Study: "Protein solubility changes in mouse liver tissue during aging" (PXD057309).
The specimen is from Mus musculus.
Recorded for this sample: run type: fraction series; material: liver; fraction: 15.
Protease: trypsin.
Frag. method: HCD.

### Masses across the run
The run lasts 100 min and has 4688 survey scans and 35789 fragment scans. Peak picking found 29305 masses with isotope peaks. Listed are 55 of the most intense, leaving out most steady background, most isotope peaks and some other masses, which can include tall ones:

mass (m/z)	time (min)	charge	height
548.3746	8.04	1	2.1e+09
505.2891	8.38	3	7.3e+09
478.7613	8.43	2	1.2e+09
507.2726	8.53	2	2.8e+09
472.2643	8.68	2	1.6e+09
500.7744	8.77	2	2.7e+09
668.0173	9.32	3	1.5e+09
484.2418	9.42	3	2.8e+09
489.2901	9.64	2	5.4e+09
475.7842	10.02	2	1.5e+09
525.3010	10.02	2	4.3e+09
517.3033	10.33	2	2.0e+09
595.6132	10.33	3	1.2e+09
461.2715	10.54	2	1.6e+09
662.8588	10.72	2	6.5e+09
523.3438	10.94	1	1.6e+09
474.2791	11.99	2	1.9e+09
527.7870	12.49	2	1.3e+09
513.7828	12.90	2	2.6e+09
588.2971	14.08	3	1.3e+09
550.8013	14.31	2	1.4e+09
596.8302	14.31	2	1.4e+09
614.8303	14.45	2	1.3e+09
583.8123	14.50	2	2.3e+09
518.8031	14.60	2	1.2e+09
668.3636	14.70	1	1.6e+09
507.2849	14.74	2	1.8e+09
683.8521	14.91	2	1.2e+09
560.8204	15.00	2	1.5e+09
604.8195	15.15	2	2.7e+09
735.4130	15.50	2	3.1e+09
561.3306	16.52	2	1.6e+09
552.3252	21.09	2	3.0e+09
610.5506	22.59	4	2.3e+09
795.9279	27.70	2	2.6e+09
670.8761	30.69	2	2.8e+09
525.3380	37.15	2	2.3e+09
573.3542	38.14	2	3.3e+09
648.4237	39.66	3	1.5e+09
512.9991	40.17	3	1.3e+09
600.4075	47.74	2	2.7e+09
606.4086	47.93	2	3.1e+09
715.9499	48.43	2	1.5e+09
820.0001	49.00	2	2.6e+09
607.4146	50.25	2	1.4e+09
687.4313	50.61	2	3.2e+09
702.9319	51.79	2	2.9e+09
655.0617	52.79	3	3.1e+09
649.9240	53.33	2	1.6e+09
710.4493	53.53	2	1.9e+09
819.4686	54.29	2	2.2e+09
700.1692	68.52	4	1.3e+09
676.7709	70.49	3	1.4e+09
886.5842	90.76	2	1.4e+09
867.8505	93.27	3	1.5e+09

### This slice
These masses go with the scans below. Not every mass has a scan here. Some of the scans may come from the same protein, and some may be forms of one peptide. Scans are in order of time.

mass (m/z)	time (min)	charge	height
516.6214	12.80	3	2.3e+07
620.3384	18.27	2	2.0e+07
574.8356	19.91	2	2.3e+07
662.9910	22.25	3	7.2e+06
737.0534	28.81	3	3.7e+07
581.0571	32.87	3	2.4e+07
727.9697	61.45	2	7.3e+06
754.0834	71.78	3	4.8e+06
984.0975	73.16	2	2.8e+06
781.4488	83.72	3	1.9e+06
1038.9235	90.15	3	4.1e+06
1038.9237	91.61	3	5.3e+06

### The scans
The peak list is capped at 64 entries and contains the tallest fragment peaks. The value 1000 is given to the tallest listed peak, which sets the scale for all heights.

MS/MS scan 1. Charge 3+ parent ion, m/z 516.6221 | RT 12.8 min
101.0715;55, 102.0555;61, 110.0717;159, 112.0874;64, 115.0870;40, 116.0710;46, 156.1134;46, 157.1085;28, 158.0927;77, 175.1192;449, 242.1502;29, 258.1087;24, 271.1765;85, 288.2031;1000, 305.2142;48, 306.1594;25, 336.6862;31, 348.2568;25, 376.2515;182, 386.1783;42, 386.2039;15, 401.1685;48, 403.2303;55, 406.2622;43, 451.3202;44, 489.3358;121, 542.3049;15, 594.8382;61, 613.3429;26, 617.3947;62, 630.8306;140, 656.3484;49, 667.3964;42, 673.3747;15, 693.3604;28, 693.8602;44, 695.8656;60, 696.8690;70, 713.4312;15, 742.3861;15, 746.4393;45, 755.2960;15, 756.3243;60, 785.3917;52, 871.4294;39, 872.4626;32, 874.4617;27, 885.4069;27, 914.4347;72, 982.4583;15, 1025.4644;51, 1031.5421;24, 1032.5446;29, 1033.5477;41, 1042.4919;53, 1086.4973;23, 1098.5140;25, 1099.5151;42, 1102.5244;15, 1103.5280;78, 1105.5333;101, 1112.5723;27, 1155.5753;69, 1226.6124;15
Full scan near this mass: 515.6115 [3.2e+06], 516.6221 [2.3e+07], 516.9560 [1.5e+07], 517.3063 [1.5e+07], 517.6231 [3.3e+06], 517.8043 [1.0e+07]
Putative peptide: [TMTpro]-ALQEENRDLR (prob. 99%)
Annotated peaks:
y1+: 175.1192
y2+: 288.2031
y3+: 403.2303
y5+: 673.3747
b1+: 376.2515
b2+: 489.3358
b3+: 617.3947
b4+: 746.4393
b8++: 630.8306
y1-H2O+: 157.1085
y1-NH3+: 158.0927
y2-NH3+: 271.1765
y3-NH3+: 386.2039
y4-NH3+: 542.3049
y5-NH3+: 656.3484
y6-NH3+: 785.3917
y7-NH3+: 914.4347
y8-NH3+: 1042.4919
y9-NH3+: 1155.5753
a1+: 348.2568
int LQ: 242.1502
int QE: 258.1087
int NRD: 386.1783
immonium Q: 101.0715
immonium E: 102.0555
immonium R-NH3: 112.0874
intact tag: 305.2142

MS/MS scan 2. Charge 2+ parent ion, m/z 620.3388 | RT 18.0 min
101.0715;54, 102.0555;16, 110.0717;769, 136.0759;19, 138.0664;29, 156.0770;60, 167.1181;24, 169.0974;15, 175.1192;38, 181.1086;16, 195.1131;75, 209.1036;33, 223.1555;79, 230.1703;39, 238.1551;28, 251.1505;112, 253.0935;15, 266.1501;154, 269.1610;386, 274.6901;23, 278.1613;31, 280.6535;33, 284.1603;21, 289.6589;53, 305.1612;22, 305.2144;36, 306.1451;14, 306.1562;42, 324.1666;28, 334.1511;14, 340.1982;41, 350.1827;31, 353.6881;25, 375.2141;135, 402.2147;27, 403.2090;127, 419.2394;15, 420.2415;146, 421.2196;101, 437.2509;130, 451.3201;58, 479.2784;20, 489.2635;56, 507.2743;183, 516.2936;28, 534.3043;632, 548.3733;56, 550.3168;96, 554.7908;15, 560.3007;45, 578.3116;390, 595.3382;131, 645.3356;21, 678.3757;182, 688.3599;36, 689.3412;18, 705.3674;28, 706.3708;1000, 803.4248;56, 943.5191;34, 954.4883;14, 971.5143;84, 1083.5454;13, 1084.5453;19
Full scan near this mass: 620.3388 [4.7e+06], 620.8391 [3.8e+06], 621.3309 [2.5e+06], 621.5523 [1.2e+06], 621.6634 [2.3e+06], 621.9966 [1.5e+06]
Putative peptide: [TMTpro]-DSAQPPAHL (prob. 99%)
Annotated peaks:
y2+: 269.1610
y3+: 340.1982
y4+: 437.2509
y5+: 534.3043
b1+: 420.2415
b2+: 507.2743
b3+: 578.3116
b4+: 706.3708
b5+: 803.4248
b7+: 971.5143
b8++: 554.7908
y2-H2O+: 251.1505
y4-H2O+: 419.2394
y6-NH3+: 645.3356
b2-H2O+: 489.2635
b3-H2O+: 560.3007
b4-H2O+: 688.3599
b4-NH3+: 689.3412
b7-NH3+: 954.4883
a2+: 479.2784
a3+: 550.3168
a4+: 678.3757
a7+: 943.5191
int PP-CO: 167.1181
int PA: 169.0974
int AH-CO: 181.1086
int PP: 195.1131
int AH: 209.1036
int PPA: 266.1501
int PAH: 306.1562
int PPAH: 403.2090
immonium Q: 101.0715
immonium H: 110.0717
intact tag: 305.2144

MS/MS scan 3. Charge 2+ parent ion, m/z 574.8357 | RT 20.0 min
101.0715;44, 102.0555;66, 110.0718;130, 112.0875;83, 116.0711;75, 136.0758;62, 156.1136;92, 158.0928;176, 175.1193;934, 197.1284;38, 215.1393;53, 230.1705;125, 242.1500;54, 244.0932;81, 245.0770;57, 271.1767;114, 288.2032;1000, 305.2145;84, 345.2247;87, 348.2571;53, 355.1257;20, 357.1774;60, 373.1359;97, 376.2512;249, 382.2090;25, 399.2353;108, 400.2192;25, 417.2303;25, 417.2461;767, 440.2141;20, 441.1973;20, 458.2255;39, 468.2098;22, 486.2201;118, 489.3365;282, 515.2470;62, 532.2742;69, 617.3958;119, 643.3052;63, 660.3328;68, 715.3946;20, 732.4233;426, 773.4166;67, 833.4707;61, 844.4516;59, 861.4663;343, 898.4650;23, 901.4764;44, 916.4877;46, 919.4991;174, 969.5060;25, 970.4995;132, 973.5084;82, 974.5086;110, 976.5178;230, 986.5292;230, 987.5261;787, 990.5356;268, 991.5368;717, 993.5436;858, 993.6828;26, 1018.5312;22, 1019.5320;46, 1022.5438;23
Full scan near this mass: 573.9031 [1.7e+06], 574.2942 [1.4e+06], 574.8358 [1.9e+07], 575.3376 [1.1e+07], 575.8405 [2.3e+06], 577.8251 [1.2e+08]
Putative peptide: [TMTpro]-ALQDELR (prob. 90%) or [TMTpro]-AIQDEIR (prob. 10%)
Mass alone cannot separate the I and L versions.
Annotated peaks, assuming the first:
y1+: 175.1193
y2+: 288.2032
y3+: 417.2461
y4+: 532.2742
y5+: 660.3328
y6+: 773.4166
b1+: 376.2512
b2+: 489.3365
b3+: 617.3958
b4+: 732.4233
b5+: 861.4663
y1-NH3+: 158.0928
y2-NH3+: 271.1767
y3-H2O+: 399.2353
y3-NH3+: 400.2192
y4-NH3+: 515.2470
y5-NH3+: 643.3052
b4-NH3+: 715.3946
a1+: 348.2571
a5+: 833.4707
int LQ: 242.1500
int QD: 244.0932
int DE: 245.0770
int QDE-H2O: 355.1257
int LQD: 357.1774
int QDE: 373.1359
int LQDE: 486.2201
immonium Q: 101.0715
immonium E: 102.0555
immonium R-NH3: 112.0875
intact tag: 305.2145

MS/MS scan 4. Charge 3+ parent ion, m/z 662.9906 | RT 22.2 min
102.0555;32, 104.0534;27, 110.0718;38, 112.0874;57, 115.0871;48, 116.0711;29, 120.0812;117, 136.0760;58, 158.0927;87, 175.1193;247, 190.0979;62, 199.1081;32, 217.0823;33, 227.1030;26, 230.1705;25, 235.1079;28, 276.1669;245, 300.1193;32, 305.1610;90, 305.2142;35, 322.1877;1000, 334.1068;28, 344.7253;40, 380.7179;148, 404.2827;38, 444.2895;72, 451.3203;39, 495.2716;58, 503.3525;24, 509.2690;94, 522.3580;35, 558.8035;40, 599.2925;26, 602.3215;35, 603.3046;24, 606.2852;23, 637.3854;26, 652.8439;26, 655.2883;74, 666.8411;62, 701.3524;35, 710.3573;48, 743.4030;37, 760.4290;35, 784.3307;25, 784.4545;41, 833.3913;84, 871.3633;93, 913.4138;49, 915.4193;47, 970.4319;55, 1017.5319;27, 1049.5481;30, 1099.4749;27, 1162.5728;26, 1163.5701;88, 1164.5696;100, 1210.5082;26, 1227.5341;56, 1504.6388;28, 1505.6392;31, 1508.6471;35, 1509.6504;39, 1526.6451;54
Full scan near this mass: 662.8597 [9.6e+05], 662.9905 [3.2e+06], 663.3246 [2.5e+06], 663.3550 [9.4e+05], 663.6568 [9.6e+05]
Putative peptide: [TMTpro]-RPSDQEVSESMDFR (prob. 99%)
Annotated peaks:
y1+: 175.1193
y2+: 322.1877
y5+: 655.2883
y6+: 784.3307
y7+: 871.3633
y8+: 970.4319
y9+: 1099.4749
y10+: 1227.5341
y13+: 1526.6451
b4+: 760.4290
b4++: 380.7179
b6+: 1017.5319
b6++: 509.2690
b7++: 558.8035
b8++: 602.3215
b9++: 666.8411
b10++: 710.3573
b12++: 833.3913
y1-NH3+: 158.0927
y2-NH3+: 305.1610
y10-NH3+: 1210.5082
y13-H2O+: 1508.6471
b4-NH3+: 743.4030
b10-H2O++: 701.3524
int SE: 217.0823
int PSD: 300.1193
int SMD: 334.1068
immonium E: 102.0555
immonium M: 104.0534
immonium R-NH3: 112.0874
immonium F: 120.0812
intact tag: 305.2142
y13-H2O+ 13C: 1509.6504

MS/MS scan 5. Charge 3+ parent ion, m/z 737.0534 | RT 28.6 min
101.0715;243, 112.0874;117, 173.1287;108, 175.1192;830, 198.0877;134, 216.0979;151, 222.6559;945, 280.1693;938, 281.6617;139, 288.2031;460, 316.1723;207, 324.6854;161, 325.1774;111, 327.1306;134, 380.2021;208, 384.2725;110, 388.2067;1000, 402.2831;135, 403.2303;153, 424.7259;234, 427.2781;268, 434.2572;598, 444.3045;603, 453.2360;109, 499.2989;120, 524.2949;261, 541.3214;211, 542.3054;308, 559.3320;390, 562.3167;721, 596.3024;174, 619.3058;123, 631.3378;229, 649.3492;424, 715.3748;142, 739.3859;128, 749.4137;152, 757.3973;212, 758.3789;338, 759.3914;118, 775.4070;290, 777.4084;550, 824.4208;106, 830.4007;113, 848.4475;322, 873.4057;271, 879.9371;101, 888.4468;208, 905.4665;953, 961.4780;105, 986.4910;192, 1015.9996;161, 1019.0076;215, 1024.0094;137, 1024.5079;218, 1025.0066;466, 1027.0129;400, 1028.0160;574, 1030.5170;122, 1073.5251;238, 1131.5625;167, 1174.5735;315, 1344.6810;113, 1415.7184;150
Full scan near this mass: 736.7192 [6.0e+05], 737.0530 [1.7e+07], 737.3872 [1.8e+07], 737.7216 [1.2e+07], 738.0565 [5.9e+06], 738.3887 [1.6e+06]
Putative peptide: [TMTpro]-EQSQAGLTSLDTDDRLR (prob. 99%)
Annotated peaks:
y1+: 175.1192
y2+: 288.2031
y3+: 444.3045
y3++: 222.6559
y4+: 559.3320
y4++: 280.1693
y6+: 775.4070
y6++: 388.2067
y10++: 596.3024
y15++: 824.4208
y16++: 888.4468
b1+: 434.2572
b2+: 562.3167
b3+: 649.3492
b4+: 777.4084
b5+: 848.4475
b6+: 905.4665
b15++: 961.4780
y3-NH3+: 427.2781
y4-H2O+: 541.3214
y4-NH3+: 542.3054
y6-H2O+: 757.3973
y6-NH3+: 758.3789
y7-NH3+: 873.4057
y8-NH3+: 986.4910
y9-NH3+: 1073.5251
y10-NH3+: 1174.5735
y12-NH3+: 1344.6810
y13-NH3+: 1415.7184
y16-NH3++: 879.9371
b3-H2O+: 631.3378
b4-H2O+: 759.3914
a4+: 749.4137
int QS-H2O: 198.0877
int QS: 216.0979
immonium Q: 101.0715
immonium R-NH3: 112.0874

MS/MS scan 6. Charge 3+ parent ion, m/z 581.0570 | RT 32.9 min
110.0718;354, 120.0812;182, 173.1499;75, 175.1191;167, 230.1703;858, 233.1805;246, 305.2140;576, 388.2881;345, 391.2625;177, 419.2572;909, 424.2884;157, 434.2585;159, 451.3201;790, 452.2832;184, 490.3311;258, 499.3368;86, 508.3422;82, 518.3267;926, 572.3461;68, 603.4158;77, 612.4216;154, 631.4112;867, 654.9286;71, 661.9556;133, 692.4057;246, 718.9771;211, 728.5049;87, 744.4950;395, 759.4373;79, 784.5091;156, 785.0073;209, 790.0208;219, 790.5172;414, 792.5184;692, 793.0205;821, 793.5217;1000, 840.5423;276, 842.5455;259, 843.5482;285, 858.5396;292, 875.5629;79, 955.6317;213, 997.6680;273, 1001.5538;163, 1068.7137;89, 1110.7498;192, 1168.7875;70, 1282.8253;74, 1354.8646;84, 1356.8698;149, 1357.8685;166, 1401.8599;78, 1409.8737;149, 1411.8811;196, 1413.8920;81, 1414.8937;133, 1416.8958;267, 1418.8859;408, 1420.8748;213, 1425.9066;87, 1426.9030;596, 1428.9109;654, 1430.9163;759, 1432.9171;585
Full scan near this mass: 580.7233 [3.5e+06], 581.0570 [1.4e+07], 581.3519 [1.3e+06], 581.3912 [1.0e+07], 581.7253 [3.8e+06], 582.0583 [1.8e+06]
Putative peptide: [TMTpro]-NVIIK[TMTpro]NK[TMTpro] (prob. 35%) or [TMTpro]-NVIK[TMTpro]INK[TMTpro] (prob. 20%) or something unlisted (prob. 45%)
These differ by one swap of neighbours.
Annotated peaks, assuming the first:
y1+: 451.3201
y3+: 997.6680
y3++: 499.3368
y4+: 1110.7498
y5++: 612.4216
y6++: 661.9556
b1+: 419.2572
b2+: 518.3267
b3+: 631.4112
b4+: 744.4950
a1+: 391.2625
a2+: 490.3311
a3+: 603.4158
intact tag: 305.2140

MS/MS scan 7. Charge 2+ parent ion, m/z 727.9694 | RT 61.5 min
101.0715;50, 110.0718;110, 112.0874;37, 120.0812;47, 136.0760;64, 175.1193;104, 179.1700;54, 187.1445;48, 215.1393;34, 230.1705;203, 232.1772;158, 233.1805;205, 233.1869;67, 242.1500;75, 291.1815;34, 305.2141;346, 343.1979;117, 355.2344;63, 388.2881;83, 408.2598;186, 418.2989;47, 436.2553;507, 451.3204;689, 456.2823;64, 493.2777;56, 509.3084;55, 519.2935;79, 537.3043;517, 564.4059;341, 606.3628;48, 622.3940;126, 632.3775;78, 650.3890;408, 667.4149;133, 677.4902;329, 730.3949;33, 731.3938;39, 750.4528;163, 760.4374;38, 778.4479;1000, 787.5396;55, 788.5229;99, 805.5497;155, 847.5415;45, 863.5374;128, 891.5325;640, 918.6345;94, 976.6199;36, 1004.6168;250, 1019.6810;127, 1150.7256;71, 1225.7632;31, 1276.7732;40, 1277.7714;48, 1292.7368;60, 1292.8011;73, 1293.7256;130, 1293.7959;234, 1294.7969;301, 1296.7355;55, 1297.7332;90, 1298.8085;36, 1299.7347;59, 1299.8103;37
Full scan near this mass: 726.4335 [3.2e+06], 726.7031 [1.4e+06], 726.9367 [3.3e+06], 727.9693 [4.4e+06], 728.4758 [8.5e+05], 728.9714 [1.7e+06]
Putative peptide: [TMTpro]-MTLQLIK[TMTpro] (prob. 99%)
Annotated peaks:
y1+: 451.3204
y2+: 564.4059
y3+: 677.4902
y4+: 805.5497
y5+: 918.6345
y6+: 1019.6810
b1+: 436.2553
b2+: 537.3043
b3+: 650.3890
b4+: 778.4479
b5+: 891.5325
b6+: 1004.6168
y4-H2O+: 787.5396
y4-NH3+: 788.5229
b2-H2O+: 519.2935
b3-H2O+: 632.3775
b4-H2O+: 760.4374
a1+: 408.2598
a2+: 509.3084
a3+: 622.3940
a4+: 750.4528
a5+: 863.5374
a6+: 976.6199
int TL-CO: 187.1445
int TL: 215.1393
int LQ: 242.1500
int TLQ: 343.1979
int LQL: 355.2344
int TLQL: 456.2823
immonium Q: 101.0715
intact tag: 305.2141

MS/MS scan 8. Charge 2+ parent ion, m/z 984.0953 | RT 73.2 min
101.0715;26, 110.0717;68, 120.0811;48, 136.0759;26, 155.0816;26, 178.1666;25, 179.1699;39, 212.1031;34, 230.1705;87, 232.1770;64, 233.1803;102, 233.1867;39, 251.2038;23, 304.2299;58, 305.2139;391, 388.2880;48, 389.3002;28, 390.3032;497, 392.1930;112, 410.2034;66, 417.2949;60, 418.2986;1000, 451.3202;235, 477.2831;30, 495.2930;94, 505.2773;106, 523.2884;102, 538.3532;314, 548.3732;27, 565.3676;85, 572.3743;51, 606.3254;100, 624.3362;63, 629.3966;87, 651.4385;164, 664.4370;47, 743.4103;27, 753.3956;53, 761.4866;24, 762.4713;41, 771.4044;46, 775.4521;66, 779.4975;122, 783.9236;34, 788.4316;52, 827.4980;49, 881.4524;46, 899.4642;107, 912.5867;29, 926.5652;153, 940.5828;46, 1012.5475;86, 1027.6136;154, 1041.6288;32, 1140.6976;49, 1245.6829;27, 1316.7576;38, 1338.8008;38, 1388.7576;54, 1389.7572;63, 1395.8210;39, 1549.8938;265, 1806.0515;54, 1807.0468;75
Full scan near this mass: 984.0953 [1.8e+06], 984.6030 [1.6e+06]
Putative peptide: [TMTpro]-LPGGPTLTFQISK[TMTpro] (prob. 99%)
Annotated peaks:
y1+: 451.3202
y2+: 538.3532
y3+: 651.4385
y4+: 779.4975
y5+: 926.5652
y6+: 1027.6136
y7+: 1140.6976
y9+: 1338.8008
y10+: 1395.8210
y12+: 1549.8938
y12++: 775.4521
b1+: 418.2986
b3+: 572.3743
b4+: 629.3966
b6+: 827.4980
b7+: 940.5828
b8+: 1041.6288
b10+: 1316.7576
y4-H2O+: 761.4866
y4-NH3+: 762.4713
a1+: 390.3032
a7+: 912.5867
int PG: 155.0816
int PGG: 212.1031
int PGGPT: 410.2034
int PGGPTL: 523.2884
immonium Q: 101.0715
immonium F: 120.0811
intact tag: 305.2139

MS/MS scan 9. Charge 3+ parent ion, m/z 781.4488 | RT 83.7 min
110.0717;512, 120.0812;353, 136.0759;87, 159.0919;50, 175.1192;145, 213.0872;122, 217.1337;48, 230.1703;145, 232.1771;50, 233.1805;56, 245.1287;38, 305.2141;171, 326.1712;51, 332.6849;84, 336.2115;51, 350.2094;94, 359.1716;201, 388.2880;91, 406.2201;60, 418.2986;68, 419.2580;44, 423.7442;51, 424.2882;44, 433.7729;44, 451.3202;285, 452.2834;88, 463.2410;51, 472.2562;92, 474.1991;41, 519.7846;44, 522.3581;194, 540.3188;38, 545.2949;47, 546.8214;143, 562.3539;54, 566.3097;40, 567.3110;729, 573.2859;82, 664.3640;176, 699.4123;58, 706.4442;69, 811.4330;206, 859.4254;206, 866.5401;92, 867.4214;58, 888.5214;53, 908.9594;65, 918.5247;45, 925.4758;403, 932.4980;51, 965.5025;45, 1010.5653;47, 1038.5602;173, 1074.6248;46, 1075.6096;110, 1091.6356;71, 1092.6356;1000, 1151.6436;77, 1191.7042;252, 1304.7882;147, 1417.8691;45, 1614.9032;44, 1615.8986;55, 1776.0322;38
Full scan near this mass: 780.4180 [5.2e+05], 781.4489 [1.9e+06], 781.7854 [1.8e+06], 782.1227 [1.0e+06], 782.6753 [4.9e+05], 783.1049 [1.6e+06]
Putative peptide: [TMTpro]-FDPFNLLVPESATK[TMTpro]R (prob. 90%)
Annotated peaks:
y1+: 175.1192
y5+: 866.5401
y5++: 433.7729
y7+: 1092.6356
y7++: 546.8214
y8+: 1191.7042
y9+: 1304.7882
y10+: 1417.8691
y13+: 1776.0322
y13++: 888.5214
b1+: 452.2834
b2+: 567.3110
b3+: 664.3640
b4+: 811.4330
b5+: 925.4758
b6+: 1038.5602
b7+: 1151.6436
y7-H2O+: 1074.6248
y7-NH3+: 1075.6096
a1+: 424.2882
a6+: 1010.5653
int DP: 213.0872
int PF-CO: 217.1337
int PF: 245.1287
int VPE: 326.1712
int PFN: 359.1716
int PFNL: 472.2562
int DPFN: 474.1991
int PESATK[TMTpro]: 918.5247
immonium F: 120.0812
intact tag: 305.2141

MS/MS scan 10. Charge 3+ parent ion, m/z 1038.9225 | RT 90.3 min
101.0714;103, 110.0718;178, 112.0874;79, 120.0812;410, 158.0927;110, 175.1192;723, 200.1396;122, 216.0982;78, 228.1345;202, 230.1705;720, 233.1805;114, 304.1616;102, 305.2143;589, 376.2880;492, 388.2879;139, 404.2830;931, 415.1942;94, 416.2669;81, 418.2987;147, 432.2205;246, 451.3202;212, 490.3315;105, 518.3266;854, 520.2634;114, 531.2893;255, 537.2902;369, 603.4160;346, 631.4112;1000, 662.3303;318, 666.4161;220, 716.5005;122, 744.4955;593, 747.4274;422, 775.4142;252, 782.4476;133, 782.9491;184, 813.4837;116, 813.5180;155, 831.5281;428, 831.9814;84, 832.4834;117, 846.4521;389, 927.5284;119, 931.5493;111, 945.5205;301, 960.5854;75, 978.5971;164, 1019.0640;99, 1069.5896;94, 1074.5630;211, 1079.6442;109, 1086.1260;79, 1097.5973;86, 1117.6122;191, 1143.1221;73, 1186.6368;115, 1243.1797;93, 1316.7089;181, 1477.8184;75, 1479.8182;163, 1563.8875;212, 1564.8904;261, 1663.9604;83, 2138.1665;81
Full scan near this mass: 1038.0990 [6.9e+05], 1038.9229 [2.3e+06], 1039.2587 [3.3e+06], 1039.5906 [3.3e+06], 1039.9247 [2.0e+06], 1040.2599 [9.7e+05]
Putative peptide: [TMTpro]-VNLLSFTGSTQVGK[TMTpro]EVALMVQER (prob. 99%)
Annotated peaks:
y1+: 175.1192
y2+: 304.1616
y3+: 432.2205
y4+: 531.2893
y5+: 662.3303
y6+: 775.4142
y7+: 846.4521
y8+: 945.5205
y9+: 1074.5630
y11+: 1563.8875
y11++: 782.4476
y12++: 831.9814
b1+: 404.2830
b2+: 518.3266
b3+: 631.4112
b4+: 744.4955
b5+: 831.5281
b6+: 978.5971
b7+: 1079.6442
y1-NH3+: 158.0927
y3-NH3+: 415.1942
b5-H2O+: 813.5180
b6-H2O+: 960.5854
a1+: 376.2880
a2+: 490.3315
a3+: 603.4160
a4+: 716.5005
int NL-CO: 200.1396
int NL: 228.1345
immonium Q: 101.0714
immonium R-NH3: 112.0874
immonium F: 120.0812
intact tag: 305.2143
y11++ 13C: 782.9491
y12++ 13C: 832.4834
y11+ 13C: 1564.8904

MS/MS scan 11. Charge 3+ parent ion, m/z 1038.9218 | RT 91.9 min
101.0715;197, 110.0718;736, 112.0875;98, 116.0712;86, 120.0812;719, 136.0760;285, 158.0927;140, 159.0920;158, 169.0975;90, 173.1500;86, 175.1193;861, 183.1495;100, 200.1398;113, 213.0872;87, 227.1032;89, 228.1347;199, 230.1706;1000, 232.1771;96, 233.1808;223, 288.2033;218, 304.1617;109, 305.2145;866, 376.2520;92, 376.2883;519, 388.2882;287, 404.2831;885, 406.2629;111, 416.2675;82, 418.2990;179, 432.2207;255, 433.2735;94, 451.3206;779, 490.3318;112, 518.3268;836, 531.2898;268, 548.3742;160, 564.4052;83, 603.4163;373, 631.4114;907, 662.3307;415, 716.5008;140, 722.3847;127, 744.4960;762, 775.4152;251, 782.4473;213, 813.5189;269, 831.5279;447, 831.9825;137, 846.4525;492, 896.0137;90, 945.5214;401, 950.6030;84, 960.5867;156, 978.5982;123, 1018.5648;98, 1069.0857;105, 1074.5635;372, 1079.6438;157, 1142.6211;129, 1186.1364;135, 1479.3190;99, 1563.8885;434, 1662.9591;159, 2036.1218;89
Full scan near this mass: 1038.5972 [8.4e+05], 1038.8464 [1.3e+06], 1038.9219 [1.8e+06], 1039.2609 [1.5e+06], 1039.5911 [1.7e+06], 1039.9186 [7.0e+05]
The same precursor as scan 10, but 2 min later. Recurring here: scan 10's y5+, y6+, y7+, y8+, y9+, y11+, y11++ and y12++.
Putative peptide: [TMTpro]-VNLLSFTGSTQVGK[TMTpro]EVALMVQER (prob. 99%)
Annotated peaks:
y1+: 175.1193
y2+: 304.1617
y3+: 432.2207
y4+: 531.2898
y5+: 662.3307
y6+: 775.4152
y7+: 846.4525
y8+: 945.5214
y9+: 1074.5635
y11+: 1563.8885
y11++: 782.4473
y12+: 1662.9591
y12++: 831.9825
y13++: 896.0137
y16+: 2036.1218
y16++: 1018.5648
y17++: 1069.0857
y18++: 1142.6211
y19++: 1186.1364
b1+: 404.2831
b2+: 518.3268
b3+: 631.4114
b4+: 744.4960
b5+: 831.5279
b6+: 978.5982
b7+: 1079.6438
y1-NH3+: 158.0927
b5-H2O+: 813.5189
b6-H2O+: 960.5867
a1+: 376.2883
a2+: 490.3318
a3+: 603.4163
a4+: 716.5008
a6+: 950.6030
int NL-CO: 200.1398
int NL: 228.1347
immonium Q: 101.0715
immonium R-NH3: 112.0875
immonium F: 120.0812
intact tag: 305.2145

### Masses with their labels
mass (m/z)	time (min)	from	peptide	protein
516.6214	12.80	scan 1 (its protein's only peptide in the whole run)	[TMTpro]-ALQEENRDLR	Ccdc6 (rests on one peptide)
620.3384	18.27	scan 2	[TMTpro]-DSAQPPAHL	Ccs
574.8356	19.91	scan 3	[TMTpro]-ALQDELR	Erc1 (or a close relative)
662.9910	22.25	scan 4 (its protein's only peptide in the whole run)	[TMTpro]-RPSDQEVSESMDFR	Rel (rests on one peptide)
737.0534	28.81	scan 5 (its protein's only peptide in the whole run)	[TMTpro]-EQSQAGLTSLDTDDRLR	Urad (rests on one peptide)
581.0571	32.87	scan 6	[TMTpro]-NVIIK[TMTpro]NK[TMTpro] (only a guess)	-
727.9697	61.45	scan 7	[TMTpro]-MTLQLIK[TMTpro]	Ppan
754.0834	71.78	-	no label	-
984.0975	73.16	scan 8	[TMTpro]-LPGGPTLTFQISK[TMTpro]	Ppan
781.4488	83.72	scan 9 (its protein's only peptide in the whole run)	[TMTpro]-FDPFNLLVPESATK[TMTpro]R	RIKEN cDNA 2900026A02 gene (A0A1B0GR85) (rests on one peptide)
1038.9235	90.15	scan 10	[TMTpro]-VNLLSFTGSTQVGK[TMTpro]EVALMVQER	Aldh7a1
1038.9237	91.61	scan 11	[TMTpro]-VNLLSFTGSTQVGK[TMTpro]EVALMVQER	Aldh7a1

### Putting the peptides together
- Scans 7 and 8: 2 peptides of Suppressor of SWI4 1 homolog (Ppan, Q91YU8). These scans cover residues 102-114 and 279-285 of its 470 residues.